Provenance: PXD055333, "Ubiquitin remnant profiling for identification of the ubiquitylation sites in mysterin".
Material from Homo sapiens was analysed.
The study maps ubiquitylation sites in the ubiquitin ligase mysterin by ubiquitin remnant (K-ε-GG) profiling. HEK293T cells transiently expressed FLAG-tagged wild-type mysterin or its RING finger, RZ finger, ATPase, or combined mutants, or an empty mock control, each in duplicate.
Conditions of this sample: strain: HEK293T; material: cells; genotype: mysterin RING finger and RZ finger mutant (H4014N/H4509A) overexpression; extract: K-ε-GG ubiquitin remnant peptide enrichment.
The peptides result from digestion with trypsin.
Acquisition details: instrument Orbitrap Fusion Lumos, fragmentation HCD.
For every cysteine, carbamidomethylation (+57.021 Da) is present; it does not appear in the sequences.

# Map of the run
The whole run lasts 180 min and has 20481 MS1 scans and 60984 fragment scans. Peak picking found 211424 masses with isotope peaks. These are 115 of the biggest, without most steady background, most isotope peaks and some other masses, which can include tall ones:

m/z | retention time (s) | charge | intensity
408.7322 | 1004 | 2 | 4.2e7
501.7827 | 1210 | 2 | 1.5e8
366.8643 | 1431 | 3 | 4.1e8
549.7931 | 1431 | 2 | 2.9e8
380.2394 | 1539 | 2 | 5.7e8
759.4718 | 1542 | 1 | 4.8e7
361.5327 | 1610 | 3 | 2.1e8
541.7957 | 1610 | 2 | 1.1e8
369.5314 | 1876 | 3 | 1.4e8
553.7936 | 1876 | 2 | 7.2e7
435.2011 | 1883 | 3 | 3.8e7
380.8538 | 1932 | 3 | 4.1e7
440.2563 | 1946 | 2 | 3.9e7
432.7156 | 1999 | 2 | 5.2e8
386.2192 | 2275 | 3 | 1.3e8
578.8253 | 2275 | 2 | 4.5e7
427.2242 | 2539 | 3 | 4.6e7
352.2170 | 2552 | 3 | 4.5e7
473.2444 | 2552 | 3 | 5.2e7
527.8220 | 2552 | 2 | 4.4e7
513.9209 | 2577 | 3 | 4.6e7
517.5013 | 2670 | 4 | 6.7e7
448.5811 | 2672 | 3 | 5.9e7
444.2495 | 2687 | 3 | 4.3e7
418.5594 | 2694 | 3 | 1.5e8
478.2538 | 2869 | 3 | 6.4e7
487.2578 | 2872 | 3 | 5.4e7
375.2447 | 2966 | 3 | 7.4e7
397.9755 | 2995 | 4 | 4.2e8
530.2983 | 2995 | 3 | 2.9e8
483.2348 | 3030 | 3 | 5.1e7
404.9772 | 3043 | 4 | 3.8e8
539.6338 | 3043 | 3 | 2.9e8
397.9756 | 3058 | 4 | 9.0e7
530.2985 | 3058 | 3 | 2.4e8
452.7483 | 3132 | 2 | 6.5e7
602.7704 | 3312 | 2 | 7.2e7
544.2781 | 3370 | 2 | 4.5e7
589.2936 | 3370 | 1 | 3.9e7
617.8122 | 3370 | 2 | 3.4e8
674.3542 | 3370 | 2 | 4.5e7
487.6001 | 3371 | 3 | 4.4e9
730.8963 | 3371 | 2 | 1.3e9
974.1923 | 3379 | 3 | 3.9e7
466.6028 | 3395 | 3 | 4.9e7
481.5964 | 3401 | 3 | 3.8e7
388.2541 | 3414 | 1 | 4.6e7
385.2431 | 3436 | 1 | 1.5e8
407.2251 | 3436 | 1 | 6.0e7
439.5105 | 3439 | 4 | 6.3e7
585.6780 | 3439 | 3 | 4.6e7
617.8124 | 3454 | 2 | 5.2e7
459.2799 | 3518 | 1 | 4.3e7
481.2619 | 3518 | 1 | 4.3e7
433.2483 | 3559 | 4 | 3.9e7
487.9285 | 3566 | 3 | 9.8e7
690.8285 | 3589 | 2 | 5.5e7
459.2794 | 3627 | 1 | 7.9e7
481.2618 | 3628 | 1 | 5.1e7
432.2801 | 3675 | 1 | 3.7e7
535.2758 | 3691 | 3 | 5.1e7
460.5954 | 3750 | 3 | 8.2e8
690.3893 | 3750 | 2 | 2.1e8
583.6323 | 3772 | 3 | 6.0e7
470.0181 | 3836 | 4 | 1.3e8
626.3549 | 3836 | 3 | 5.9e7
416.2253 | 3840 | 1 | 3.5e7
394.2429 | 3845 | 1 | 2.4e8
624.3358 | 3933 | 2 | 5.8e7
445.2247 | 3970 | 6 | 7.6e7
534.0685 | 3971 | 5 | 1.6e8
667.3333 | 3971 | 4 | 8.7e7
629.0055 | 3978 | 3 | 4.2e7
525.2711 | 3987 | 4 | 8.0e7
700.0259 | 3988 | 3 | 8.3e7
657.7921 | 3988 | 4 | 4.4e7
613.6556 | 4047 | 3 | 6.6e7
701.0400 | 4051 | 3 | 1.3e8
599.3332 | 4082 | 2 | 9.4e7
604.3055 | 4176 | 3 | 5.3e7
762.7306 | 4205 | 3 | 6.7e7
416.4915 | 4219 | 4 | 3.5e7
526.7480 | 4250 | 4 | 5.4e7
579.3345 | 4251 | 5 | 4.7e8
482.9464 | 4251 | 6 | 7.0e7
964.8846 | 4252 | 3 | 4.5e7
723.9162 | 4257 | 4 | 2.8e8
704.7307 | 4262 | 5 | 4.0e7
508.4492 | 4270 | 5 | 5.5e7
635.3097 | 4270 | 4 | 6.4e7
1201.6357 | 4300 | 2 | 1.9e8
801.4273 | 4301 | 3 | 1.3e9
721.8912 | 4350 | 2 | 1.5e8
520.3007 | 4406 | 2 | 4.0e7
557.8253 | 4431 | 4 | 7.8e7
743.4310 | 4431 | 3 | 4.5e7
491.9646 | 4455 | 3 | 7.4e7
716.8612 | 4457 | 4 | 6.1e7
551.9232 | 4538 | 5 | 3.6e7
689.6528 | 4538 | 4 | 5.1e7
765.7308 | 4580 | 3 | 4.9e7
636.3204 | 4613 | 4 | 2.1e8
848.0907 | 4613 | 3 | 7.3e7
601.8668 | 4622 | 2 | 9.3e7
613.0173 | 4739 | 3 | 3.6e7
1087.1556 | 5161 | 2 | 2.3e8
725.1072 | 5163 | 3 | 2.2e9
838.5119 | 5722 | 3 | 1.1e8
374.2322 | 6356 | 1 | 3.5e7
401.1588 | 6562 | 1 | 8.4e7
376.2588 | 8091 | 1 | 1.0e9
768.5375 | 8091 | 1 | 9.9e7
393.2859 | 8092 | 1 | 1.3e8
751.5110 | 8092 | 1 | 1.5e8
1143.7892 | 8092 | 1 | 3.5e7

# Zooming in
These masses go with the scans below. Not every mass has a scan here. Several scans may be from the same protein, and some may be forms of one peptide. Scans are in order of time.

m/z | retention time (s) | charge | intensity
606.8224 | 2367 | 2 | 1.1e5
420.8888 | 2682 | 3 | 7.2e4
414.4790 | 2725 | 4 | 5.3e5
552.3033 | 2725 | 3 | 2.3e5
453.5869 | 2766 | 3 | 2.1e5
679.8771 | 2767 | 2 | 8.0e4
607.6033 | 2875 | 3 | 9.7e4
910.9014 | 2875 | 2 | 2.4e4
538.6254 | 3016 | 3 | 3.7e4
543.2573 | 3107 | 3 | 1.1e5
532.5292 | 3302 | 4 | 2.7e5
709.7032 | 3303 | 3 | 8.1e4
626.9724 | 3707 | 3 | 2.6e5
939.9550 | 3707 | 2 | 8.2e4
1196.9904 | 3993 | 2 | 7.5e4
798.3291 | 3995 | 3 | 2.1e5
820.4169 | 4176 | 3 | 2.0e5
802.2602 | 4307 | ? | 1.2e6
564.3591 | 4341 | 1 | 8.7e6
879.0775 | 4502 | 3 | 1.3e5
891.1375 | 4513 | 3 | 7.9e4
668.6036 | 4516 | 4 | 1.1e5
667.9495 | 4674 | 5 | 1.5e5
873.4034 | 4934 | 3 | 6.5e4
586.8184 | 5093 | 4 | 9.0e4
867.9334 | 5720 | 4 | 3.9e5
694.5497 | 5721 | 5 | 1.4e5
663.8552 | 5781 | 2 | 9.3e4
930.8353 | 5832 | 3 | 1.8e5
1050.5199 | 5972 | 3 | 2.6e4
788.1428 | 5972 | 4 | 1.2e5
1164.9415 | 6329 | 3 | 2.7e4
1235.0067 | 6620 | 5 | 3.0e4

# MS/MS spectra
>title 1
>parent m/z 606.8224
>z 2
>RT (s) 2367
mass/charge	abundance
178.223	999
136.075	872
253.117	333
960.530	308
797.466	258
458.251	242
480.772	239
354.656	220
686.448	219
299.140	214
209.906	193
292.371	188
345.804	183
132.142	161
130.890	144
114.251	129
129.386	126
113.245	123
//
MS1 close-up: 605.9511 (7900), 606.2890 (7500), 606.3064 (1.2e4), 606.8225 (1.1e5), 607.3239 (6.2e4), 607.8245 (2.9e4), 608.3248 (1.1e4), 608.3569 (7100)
Best candidate: K[+114.0429]KANLQYYA [60%]; alternatively KK[+114.0429]ANLQYYA [30%]
The peaks do not settle the modification site.
Protein: 26S proteasome regulatory subunit 6A (PSMC3, P17980)
Peak labels, taking the likeliest candidate: {"imm Y": 136.075, "y(2)": 253.117, "b(7)(2+)": 480.772, "b(6)": 797.466, "b(7)": 960.530}

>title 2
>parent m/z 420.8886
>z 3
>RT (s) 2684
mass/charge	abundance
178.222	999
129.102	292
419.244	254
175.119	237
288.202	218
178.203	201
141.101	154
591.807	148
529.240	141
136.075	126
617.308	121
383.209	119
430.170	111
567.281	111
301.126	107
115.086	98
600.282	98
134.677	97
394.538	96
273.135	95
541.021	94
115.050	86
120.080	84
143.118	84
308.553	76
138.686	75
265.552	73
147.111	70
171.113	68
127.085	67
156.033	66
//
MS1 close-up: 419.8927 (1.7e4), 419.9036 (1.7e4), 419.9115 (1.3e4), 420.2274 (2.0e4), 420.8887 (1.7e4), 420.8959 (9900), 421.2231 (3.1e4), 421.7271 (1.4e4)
Best candidate: HYEVAK[+114.0429]MLR [99%]
Protein: PDZ domain-containing protein GIPC3 (GIPC3, Q8TF64)
Peak labels: {"imm Y": 136.075, "y(1)": 175.119, "a(2)": 273.135, "y(2)": 288.202, "b(2)": 301.126, "y(3)": 419.244, "b(3)": 430.170, "b(4)": 529.240, "b(5)": 600.282}

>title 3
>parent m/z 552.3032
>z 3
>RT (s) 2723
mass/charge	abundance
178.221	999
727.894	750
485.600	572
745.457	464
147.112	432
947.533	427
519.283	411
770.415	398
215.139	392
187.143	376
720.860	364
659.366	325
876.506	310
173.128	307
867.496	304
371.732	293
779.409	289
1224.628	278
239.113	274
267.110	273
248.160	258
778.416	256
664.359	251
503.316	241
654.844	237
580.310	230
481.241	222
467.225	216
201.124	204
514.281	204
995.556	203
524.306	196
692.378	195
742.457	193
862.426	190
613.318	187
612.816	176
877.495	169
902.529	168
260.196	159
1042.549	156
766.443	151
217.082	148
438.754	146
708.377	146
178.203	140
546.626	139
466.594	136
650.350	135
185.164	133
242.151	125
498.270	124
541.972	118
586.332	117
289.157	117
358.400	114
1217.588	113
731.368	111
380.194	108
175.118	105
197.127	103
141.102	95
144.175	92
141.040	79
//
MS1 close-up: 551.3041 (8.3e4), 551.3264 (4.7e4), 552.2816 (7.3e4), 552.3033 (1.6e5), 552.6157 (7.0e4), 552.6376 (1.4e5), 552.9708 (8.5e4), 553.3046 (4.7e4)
Best candidate: VTHELQAMK[+114.0429]DKIK [90%]; alternatively VTHELQAMKDK[+114.0429]IK [5%]
The peaks do not settle the modification site.
Protein: 26S proteasome regulatory subunit 6A (PSMC3, P17980)
Peak labels, taking the likeliest candidate: {"y(1)": 147.112, "a(2)": 173.128, "b(2)": 201.124, "y(2)": 260.196, "int(HEL)": 380.194, "y(6)(2+)": 438.754, "b(4)": 467.225, "int(THEL)": 481.241, "y(11)(3+)": 485.600, "y(4)": 503.316, "y(12)(3+)": 519.283, "p-NH3(3+)": 546.626, "b(5)": 580.310, "y(9)-NH3(2+)": 586.332, "y(10)-H2O(2+)": 650.350, "y(10)(2+)": 659.366, "b(6)": 708.377, "y(11)(2+)": 727.894, "y(5)": 745.457, "y(12)(2+)": 778.416, "b(7)": 779.409, "y(6)": 876.506, "y(7)": 947.533}

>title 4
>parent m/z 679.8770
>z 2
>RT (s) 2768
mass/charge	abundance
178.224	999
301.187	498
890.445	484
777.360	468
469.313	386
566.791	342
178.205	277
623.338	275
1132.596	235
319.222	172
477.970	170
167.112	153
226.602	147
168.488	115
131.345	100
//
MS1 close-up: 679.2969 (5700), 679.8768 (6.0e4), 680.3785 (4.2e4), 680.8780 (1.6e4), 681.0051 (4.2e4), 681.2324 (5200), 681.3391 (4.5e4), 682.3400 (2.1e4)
Best candidate: LLK[+114.0429]ITGCASPGK [90%]
Protein: T-complex protein 1 subunit delta (CCT4, P50991)
Peak labels: {"y(3)": 301.187, "b(3)": 469.313, "y(10)(2+)": 566.791, "y(11)(2+)": 623.338, "y(8)": 777.360, "y(9)": 890.445, "y(10)": 1132.596}

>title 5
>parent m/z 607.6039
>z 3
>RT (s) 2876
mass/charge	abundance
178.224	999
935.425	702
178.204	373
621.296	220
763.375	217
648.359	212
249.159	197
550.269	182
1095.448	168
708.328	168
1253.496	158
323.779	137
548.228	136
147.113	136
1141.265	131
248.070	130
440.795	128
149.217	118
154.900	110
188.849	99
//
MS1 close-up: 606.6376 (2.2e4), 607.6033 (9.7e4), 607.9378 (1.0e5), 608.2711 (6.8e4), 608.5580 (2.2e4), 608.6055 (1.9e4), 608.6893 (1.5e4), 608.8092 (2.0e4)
Best candidate: QYYLASCGDDCK[+114.0429]VK [90%]
Protein: EARP and GARP complex-interacting protein 1 (EIPR1, Q53HC9)
Peak labels: {"y(1)": 147.113, "int(SC)": 248.070, "y(8)(2+)": 548.228, "b(4)-H2O": 550.269, "b(5)-H2O": 621.296, "y(4)": 648.359, "b(6)-H2O": 708.328, "y(5)": 763.375, "y(7)": 935.425, "y(8)": 1095.448}

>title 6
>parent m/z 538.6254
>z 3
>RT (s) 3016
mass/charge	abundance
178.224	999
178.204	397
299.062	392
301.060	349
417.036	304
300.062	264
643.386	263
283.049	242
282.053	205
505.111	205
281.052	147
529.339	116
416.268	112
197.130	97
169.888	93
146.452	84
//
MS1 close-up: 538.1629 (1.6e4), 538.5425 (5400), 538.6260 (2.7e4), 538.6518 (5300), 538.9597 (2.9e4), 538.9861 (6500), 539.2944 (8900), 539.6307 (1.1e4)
Best candidate: QK[+114.0429]QLEETNLQLR [90%]
Protein: Progesterone-induced-blocking factor 1 (PIBF1, Q8WXW3)
Peak labels: {"y(3)": 416.268, "y(4)": 529.339, "y(5)": 643.386}

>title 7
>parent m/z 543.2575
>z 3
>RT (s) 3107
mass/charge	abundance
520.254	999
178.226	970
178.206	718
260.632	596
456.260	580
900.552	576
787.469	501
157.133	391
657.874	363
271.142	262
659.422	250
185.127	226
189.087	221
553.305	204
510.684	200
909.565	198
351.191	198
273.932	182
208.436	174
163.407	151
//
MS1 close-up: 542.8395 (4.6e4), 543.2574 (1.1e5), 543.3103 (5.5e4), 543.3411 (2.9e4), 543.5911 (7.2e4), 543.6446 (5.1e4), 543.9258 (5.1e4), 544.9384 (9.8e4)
Best candidate: unknown

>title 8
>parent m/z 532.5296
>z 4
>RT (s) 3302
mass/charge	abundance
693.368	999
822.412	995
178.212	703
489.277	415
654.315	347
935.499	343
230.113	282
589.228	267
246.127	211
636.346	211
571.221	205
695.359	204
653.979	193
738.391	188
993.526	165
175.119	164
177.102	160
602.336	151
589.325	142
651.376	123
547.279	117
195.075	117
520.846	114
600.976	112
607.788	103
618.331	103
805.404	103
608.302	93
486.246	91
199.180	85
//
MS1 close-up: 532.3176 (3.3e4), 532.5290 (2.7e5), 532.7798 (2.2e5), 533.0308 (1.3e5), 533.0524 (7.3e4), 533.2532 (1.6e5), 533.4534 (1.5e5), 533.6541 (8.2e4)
Best candidate: TQLAHGSPTGK[+114.0429]IEGFTNVR [99%]
Protein: PDZ domain-containing protein GIPC3 (GIPC3, Q8TF64)
Peak labels: {"y(1)": 175.119, "b(2)": 230.113, "y(4)": 489.277, "y(9)(2+)": 589.325, "y(5)-H2O": 618.331, "y(5)": 636.346, "y(6)": 693.368, "y(7)": 822.412, "y(8)": 935.499}

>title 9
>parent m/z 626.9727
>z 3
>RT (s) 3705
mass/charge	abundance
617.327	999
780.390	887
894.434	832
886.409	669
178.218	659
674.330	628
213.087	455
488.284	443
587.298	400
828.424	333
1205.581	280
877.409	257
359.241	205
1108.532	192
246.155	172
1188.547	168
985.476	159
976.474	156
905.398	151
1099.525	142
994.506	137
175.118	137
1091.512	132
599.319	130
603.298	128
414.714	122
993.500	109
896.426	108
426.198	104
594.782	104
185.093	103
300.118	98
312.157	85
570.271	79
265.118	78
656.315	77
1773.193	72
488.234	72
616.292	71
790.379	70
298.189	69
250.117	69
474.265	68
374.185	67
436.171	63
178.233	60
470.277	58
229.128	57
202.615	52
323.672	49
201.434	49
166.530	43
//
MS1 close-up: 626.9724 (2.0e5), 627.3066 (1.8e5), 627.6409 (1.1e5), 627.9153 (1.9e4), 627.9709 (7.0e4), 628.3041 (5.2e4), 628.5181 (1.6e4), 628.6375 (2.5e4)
Best candidate: K[+114.0429]MNVSPDVNYEELAR [99%]
Protein: 26S proteasome regulatory subunit 6A (PSMC3, P17980)
Peak labels: {"y(1)": 175.118, "int(SP)": 185.093, "int(PD)": 213.087, "y(2)-NH3": 229.128, "y(2)": 246.155, "int(SPD)": 300.118, "int(PDV)": 312.157, "y(3)": 359.241, "b(2)": 374.185, "int(PDVN)": 426.198, "y(4)-H2O": 470.277, "b(3)": 488.234, "y(4)": 488.284, "b(4)-NH3": 570.271, "b(4)": 587.298, "y(10)-NH3(2+)": 594.782, "y(5)-H2O": 599.319, "y(10)(2+)": 603.298, "y(5)": 617.327, "b(5)-H2O": 656.315, "b(5)": 674.330, "y(6)": 780.390, "y(7)-NH3": 877.409, "b(7)": 886.409, "y(7)": 894.434, "y(8)-NH3": 976.474, "b(8)": 985.476, "y(8)": 993.500, "y(9)-NH3": 1091.512, "b(9)": 1099.525, "y(9)": 1108.532, "y(10)-NH3": 1188.547, "y(10)": 1205.581}

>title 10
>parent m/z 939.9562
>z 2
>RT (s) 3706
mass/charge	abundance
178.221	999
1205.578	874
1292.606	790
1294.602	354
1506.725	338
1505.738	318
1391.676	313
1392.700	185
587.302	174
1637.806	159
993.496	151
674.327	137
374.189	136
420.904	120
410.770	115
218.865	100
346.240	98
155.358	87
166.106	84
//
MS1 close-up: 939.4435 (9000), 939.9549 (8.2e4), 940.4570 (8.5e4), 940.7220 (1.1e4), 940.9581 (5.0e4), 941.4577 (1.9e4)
The same neutral mass as scan 9, in a different charge state and at about the same time. Recurring here: scan 9's b(2), b(4), b(5), y(8) and y(10).
Best candidate: K[+114.0429]MNVSPDVNYEELAR [90%]
Protein: 26S proteasome regulatory subunit 6A (PSMC3, P17980)
Peak labels: {"b(2)": 374.189, "b(4)": 587.302, "b(5)": 674.327, "y(8)": 993.496, "y(10)": 1205.578, "y(11)": 1292.606, "y(12)": 1391.676, "y(13)": 1505.738}

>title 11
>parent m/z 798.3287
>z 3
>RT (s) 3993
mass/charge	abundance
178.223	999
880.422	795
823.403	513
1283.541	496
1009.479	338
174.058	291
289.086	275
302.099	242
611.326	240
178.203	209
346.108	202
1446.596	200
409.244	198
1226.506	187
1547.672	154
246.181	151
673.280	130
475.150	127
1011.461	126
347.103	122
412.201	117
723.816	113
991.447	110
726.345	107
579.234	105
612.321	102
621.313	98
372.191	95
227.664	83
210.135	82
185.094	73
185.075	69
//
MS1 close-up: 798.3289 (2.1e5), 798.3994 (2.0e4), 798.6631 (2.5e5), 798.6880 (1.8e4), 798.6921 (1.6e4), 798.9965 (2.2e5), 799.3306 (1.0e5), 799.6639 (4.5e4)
Best candidate: [+42.0106]-MDGEEK[+114.0429]TYGGCEGPDAMYVK [99%]
Protein: Elongin-C (ELOC, Q15369)
Peak labels: {"b(1)": 174.058, "y(2)": 246.181, "b(2)": 289.086, "int(DGE)": 302.099, "b(3)": 346.108, "int(GCE)": 347.103, "int(EK[+114.0429])": 372.191, "y(3)": 409.244, "y(7)(2+)": 412.201, "b(4)": 475.150, "y(5)": 611.326, "y(13)(2+)": 723.816, "y(6)": 726.345, "y(7)": 823.403, "y(8)": 880.422, "y(9)-H2O": 991.447, "y(9)": 1009.479, "y(11)": 1226.506, "y(12)": 1283.541, "y(13)": 1446.596, "y(14)": 1547.672}

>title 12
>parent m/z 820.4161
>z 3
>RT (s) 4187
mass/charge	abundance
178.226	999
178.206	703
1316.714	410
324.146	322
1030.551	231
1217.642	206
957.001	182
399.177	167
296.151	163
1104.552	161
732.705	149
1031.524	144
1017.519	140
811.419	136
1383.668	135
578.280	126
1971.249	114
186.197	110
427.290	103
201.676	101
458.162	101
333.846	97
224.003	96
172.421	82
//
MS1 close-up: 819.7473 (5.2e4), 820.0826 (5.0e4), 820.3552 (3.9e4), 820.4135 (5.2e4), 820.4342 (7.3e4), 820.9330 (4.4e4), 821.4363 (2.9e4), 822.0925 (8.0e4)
Best candidate: unassigned

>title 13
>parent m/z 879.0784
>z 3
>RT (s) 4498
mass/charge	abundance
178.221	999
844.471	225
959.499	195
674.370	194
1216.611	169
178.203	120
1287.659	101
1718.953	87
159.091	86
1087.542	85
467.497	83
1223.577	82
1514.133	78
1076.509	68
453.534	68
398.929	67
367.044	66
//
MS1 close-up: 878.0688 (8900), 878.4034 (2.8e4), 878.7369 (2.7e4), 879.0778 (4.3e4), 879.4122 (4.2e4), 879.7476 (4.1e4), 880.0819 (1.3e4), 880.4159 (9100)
Best candidate: QEK[+114.0429]M[+15.9949]ATVWDEAEQDGIGEEVLK [90%]
Protein: 26S proteasome regulatory subunit 6A (PSMC3, P17980)
Peak labels: {"imm W": 159.091, "y(6)": 674.370, "y(8)": 844.471, "y(9)": 959.499, "y(10)": 1087.542, "y(11)": 1216.611, "y(12)": 1287.659}

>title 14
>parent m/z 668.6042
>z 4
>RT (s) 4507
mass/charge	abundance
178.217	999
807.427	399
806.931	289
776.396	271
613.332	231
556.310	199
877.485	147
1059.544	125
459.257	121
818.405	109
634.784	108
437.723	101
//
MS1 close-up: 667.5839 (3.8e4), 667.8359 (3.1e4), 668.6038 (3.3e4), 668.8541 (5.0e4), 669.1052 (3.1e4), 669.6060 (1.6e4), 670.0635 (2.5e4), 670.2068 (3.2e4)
Best candidate: EKFENLGIQPPK[+114.0429]GVLMYGPPGTGK [90%]
Protein: 26S proteasome regulatory subunit 6A (PSMC3, P17980)
Peak labels: {"y(5)": 459.257, "y(6)": 556.310, "y(7)": 613.332, "y(8)": 776.396, "y(15)(2+)": 806.931, "y(15)(2+) isotope": 807.427, "b(7)": 818.405, "b(9)": 1059.544}

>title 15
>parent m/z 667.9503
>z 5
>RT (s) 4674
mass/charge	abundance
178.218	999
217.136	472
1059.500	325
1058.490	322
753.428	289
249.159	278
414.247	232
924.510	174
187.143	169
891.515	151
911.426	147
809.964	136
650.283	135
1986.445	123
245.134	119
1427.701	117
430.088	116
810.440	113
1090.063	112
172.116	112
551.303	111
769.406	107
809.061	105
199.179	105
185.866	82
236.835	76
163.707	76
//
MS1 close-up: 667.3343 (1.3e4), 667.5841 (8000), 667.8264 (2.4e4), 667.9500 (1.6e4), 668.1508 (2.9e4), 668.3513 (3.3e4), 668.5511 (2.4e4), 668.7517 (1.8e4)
Best candidate: MIQDGKGDVTITNDGATILK[+114.0429]QMQVLHPAAR [60%]
Protein: T-complex protein 1 subunit delta (CCT4, P50991), if the peptide is right
Peak labels: {"a(2)": 217.136, "b(2)": 245.134, "y(4)": 414.247, "y(5)": 551.303, "y(12)(2+)": 753.428, "y(13)(2+)": 809.964, "y(8)": 891.515, "y(16)(2+)": 924.510}

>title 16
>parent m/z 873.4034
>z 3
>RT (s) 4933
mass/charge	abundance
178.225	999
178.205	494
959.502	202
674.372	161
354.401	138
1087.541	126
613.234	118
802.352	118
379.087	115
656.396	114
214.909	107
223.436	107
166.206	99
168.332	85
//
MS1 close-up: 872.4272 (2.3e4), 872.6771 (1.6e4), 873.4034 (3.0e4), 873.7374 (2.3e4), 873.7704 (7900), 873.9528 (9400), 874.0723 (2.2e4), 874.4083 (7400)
Best candidate: [-17.0265]-QEK[+114.0429]M[+15.9949]ATVWDEAEQDGIGEEVLK [60%]
Protein: 26S proteasome regulatory subunit 6A (PSMC3, P17980), if the peptide is right
Peak labels: {"b(4)-NH3": 613.234, "y(6)": 674.372, "b(6)": 802.352, "y(9)": 959.502}

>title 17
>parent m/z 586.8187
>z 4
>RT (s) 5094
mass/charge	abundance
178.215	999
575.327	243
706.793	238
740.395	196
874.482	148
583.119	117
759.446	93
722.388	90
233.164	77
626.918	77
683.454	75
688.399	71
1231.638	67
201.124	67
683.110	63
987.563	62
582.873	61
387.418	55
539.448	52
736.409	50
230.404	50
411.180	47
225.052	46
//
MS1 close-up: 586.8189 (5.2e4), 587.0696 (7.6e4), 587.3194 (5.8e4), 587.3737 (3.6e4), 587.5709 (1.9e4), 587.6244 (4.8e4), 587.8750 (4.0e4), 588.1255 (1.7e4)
Best candidate: EK[+114.0429]APSIIFIDELDAIGTK[+114.0429]R [35%]
Protein: 26S proteasome regulatory subunit 6A (PSMC3, P17980), if the peptide is right
Peak labels: {"y(4)": 575.327, "y(5)": 688.399, "b(6)-H2O": 722.388, "b(6)": 740.395, "y(6)": 759.446, "y(7)": 874.482, "y(8)": 987.563, "y(10)": 1231.638}

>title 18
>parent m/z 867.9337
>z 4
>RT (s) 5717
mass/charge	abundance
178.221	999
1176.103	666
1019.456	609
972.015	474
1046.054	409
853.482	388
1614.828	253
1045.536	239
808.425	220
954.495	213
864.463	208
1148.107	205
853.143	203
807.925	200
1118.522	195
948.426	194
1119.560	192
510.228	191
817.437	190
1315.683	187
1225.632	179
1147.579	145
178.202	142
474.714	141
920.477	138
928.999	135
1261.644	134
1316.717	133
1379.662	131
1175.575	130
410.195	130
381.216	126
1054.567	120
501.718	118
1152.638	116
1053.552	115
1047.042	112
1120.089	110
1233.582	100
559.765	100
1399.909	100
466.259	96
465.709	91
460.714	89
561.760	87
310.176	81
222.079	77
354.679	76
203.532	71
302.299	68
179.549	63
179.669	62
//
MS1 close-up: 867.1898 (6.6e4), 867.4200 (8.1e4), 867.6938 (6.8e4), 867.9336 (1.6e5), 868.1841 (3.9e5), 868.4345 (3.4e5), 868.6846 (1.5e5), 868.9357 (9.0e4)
Best candidate: YRQENQEAVGGFFSQIGELYVVHHLWAYK [99%]
Protein: Protein NipSnap homolog 1 (NIPSNAP1, Q9BPW8)
Peak labels: {"y(2)": 310.176, "y(3)": 381.216, "b(6)(2+)": 410.195, "b(7)-H2O(2+)": 465.709, "b(7)(2+)": 474.714, "b(8)-NH3(2+)": 501.718, "b(8)(2+)": 510.228, "b(9)(2+)": 559.765, "y(13)(2+)": 807.925, "y(13)(2+) isotope": 808.425, "y(6)": 817.437, "y(14)(2+)": 864.463, "b(7)": 948.426, "y(7)": 954.495, "y(16)(2+)": 972.015, "b(8)": 1019.456, "y(17)(2+)": 1045.536, "y(8)": 1053.552, "b(9)": 1118.522, "y(19)(2+)": 1147.579, "y(9)": 1152.638, "y(20)(2+)": 1176.103, "y(21)(2+)": 1225.632, "y(10)": 1315.683, "y(13)": 1614.828}

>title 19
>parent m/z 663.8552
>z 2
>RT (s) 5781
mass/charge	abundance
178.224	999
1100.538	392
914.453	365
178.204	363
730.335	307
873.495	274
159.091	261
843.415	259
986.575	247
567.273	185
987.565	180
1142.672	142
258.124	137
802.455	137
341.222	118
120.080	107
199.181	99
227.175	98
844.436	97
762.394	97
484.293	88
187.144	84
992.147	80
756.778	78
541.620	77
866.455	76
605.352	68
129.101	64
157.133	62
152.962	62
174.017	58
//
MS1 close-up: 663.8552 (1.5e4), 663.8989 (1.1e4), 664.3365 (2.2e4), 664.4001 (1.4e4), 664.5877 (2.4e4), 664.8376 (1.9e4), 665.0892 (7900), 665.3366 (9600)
Best candidate: ILWALYFNMR [50%]; alternatively LLWALYFNMR [50%]
These differ only by I and L, which have the same mass.
Protein: Rab proteins geranylgeranyltransferase component A 1 (CHM, P24386) (or a close relative)
Peak labels, taking the likeliest candidate: {"imm F": 120.080, "imm W": 159.091, "a(2)": 199.181, "b(2)": 227.175, "b(4)": 484.293, "y(4)": 567.273, "y(5)": 730.335, "y(6)": 843.415, "y(7)": 914.453, "y(8)": 1100.538}
Probable second peptide in the scan: ALGVLAQLIWSR/2 at m/z 663.90, with y(6) 802.455, y(7) 873.495, y(8) 986.575, y(10) 1142.672

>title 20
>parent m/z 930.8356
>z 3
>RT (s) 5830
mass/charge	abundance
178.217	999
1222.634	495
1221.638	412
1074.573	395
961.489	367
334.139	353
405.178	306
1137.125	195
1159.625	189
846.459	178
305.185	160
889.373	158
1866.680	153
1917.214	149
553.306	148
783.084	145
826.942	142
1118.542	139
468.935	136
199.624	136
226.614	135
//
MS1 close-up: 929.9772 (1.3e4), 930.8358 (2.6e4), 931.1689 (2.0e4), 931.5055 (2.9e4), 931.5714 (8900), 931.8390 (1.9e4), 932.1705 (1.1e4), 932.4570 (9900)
Best candidate: DAFALAK[+114.0429]EKAPSIIFIDELDAIGTK [50%]; alternatively DAFALAKEK[+114.0429]APSIIFIDELDAIGTK [40%]
The peaks do not settle the modification site.
Protein: 26S proteasome regulatory subunit 6A (PSMC3, P17980)
Peak labels, taking the likeliest candidate: {"y(3)": 305.185, "b(3)": 334.139, "b(4)": 405.178, "y(8)": 846.459, "y(9)": 961.489, "y(10)": 1074.573, "y(20)(2+)": 1137.125, "b(10)": 1159.625, "y(11)": 1221.638, "y(11) isotope": 1222.634}

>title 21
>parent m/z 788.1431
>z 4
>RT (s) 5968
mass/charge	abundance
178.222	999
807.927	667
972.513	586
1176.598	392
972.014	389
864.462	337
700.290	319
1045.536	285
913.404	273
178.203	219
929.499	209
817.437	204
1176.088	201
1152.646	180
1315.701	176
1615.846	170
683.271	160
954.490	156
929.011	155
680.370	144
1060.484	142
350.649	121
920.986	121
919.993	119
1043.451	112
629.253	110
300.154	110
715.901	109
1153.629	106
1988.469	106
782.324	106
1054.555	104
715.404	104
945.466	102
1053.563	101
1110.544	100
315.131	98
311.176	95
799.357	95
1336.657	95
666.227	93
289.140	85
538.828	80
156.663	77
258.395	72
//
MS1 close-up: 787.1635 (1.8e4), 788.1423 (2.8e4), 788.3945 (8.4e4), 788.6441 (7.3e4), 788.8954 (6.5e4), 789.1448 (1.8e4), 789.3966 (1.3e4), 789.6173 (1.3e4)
Relative to scan 18, this peptide measures about 319.16 Da lighter. Shared peaks include that scan's y(8), y(9), y(10), y(13)(2+), y(14)(2+), y(16)(2+), y(17)(2+) and y(20)(2+). Moved by the same mass: scan 18's b(7) to 629.253 (b(5) here), b(8) to 700.290 (b(6) here), b(9) to 799.357 (b(7) here).
Best candidate: QENQEAVGGFFSQIGELYVVHHLWAYK [99%]
Protein: Protein NipSnap homolog 1 (NIPSNAP1, Q9BPW8)
Peak labels: {"int(EAV)": 300.154, "b(5)": 629.253, "y(5)": 680.370, "b(6)-NH3": 683.271, "b(6)": 700.290, "b(7)-NH3": 782.324, "b(7)": 799.357, "y(13)(2+)": 807.927, "y(6)": 817.437, "y(14)(2+)": 864.462, "b(9)": 913.404, "y(15)-NH3(2+)": 919.993, "y(7)": 954.490, "y(16)(2+)": 972.014, "y(16)(2+) isotope": 972.513, "b(10)-NH3": 1043.451, "y(17)(2+)": 1045.536, "y(8)": 1053.563, "b(10)": 1060.484, "y(9)": 1152.646, "y(20)(2+)": 1176.088, "y(20)(2+) isotope": 1176.598, "y(10)": 1315.701}

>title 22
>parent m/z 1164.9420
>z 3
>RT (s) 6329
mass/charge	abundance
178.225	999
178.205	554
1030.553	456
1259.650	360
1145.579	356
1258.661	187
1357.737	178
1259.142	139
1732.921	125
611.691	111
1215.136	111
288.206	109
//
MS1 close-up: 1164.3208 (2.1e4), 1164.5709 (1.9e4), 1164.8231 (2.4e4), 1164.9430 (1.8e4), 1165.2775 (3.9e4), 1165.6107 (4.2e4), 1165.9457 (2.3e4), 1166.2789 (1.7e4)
Best candidate: VVSQYSSLLSPMSVNAVMK[+114.0429]VIDPATATSVDLR [60%]
Protein: T-complex protein 1 subunit delta (CCT4, P50991), if the peptide is right
Peak labels: {"y(2)": 288.206, "y(10)": 1030.553, "y(11)": 1145.579, "y(22)(2+)": 1215.136, "y(12)": 1258.661, "y(13)": 1357.737}

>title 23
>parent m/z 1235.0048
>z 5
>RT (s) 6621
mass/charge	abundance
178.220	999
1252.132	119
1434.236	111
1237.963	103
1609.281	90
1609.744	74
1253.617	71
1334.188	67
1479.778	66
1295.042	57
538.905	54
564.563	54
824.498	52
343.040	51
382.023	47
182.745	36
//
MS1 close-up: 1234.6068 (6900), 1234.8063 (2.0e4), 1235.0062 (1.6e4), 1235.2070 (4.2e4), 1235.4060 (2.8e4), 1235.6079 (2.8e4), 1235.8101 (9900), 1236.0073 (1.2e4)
Best candidate: unassigned

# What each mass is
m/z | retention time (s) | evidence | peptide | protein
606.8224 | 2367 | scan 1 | K[+114.0429]KANLQYYA (site uncertain) | PSMC3
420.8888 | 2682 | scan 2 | HYEVAK[+114.0429]MLR | GIPC3
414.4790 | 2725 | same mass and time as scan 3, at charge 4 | VTHELQAMK[+114.0429]DKIK (site uncertain) | PSMC3
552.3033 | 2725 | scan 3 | VTHELQAMK[+114.0429]DKIK (site uncertain) | PSMC3
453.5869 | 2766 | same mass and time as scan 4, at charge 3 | LLK[+114.0429]ITGCASPGK | CCT4
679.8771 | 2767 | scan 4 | LLK[+114.0429]ITGCASPGK | CCT4
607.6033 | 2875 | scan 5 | QYYLASCGDDCK[+114.0429]VK | EIPR1
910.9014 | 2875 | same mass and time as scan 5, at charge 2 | QYYLASCGDDCK[+114.0429]VK | EIPR1
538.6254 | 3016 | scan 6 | QK[+114.0429]QLEETNLQLR | PIBF1
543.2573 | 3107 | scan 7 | unlabelled | -
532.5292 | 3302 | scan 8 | TQLAHGSPTGK[+114.0429]IEGFTNVR | GIPC3
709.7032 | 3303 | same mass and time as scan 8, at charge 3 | TQLAHGSPTGK[+114.0429]IEGFTNVR | GIPC3
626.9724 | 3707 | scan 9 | K[+114.0429]MNVSPDVNYEELAR | PSMC3
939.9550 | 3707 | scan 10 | K[+114.0429]MNVSPDVNYEELAR | PSMC3
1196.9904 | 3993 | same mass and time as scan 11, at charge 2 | [+42.0106]-MDGEEK[+114.0429]TYGGCEGPDAMYVK | ELOC
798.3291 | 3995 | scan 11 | [+42.0106]-MDGEEK[+114.0429]TYGGCEGPDAMYVK | ELOC
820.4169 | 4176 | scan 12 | unlabelled | -
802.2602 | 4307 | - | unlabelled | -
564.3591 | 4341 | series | likely a PEG-type polymer or detergent, one of a series 44.026 Da apart in neutral mass | -
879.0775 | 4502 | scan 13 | QEK[+114.0429]M[+15.9949]ATVWDEAEQDGIGEEVLK | PSMC3
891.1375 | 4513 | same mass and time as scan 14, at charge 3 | EKFENLGIQPPK[+114.0429]GVLMYGPPGTGK | PSMC3
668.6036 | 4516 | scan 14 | EKFENLGIQPPK[+114.0429]GVLMYGPPGTGK | PSMC3
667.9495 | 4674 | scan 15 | MIQDGKGDVTITNDGATILK[+114.0429]QMQVLHPAAR (uncertain) | CCT4, if the peptide is right
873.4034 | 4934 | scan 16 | [-17.0265]-QEK[+114.0429]M[+15.9949]ATVWDEAEQDGIGEEVLK (uncertain) | PSMC3, if the peptide is right
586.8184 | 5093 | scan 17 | EK[+114.0429]APSIIFIDELDAIGTK[+114.0429]R (only a guess) | PSMC3, if the peptide is right
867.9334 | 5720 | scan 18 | YRQENQEAVGGFFSQIGELYVVHHLWAYK | NIPSNAP1
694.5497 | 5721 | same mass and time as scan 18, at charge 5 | YRQENQEAVGGFFSQIGELYVVHHLWAYK | NIPSNAP1
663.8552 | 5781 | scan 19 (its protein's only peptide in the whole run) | ILWALYFNMR (I or L uncertain) | CHM (or a close relative) (rests on one peptide)
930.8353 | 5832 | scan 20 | DAFALAK[+114.0429]EKAPSIIFIDELDAIGTK (site uncertain) | PSMC3
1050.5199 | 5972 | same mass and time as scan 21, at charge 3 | QENQEAVGGFFSQIGELYVVHHLWAYK | NIPSNAP1
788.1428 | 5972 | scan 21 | QENQEAVGGFFSQIGELYVVHHLWAYK | NIPSNAP1
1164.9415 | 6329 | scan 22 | VVSQYSSLLSPMSVNAVMK[+114.0429]VIDPATATSVDLR (uncertain) | CCT4, if the peptide is right
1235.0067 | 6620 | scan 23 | unlabelled | -

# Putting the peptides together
- Scans 1, 3, 9, 10, 13, 14 and 20: 6 peptides of 26S proteasome regulatory subunit 6A (PSMC3, P17980). These scans cover residues 14-35, 62-74, 210-233, 270-294, 372-386 and 431-439 of its 439 residues. Scans 16 and 17 may belong here too.
- Scans 2 and 8: 2 peptides of PDZ domain-containing protein GIPC3 (GIPC3, Q8TF64). These scans cover residues 41-59 and 170-178 of its 312 residues.
- Scans 18 and 21: 2 peptides of Protein NipSnap homolog 1 (NIPSNAP1, Q9BPW8). These scans cover residues 210-238 of its 284 residues.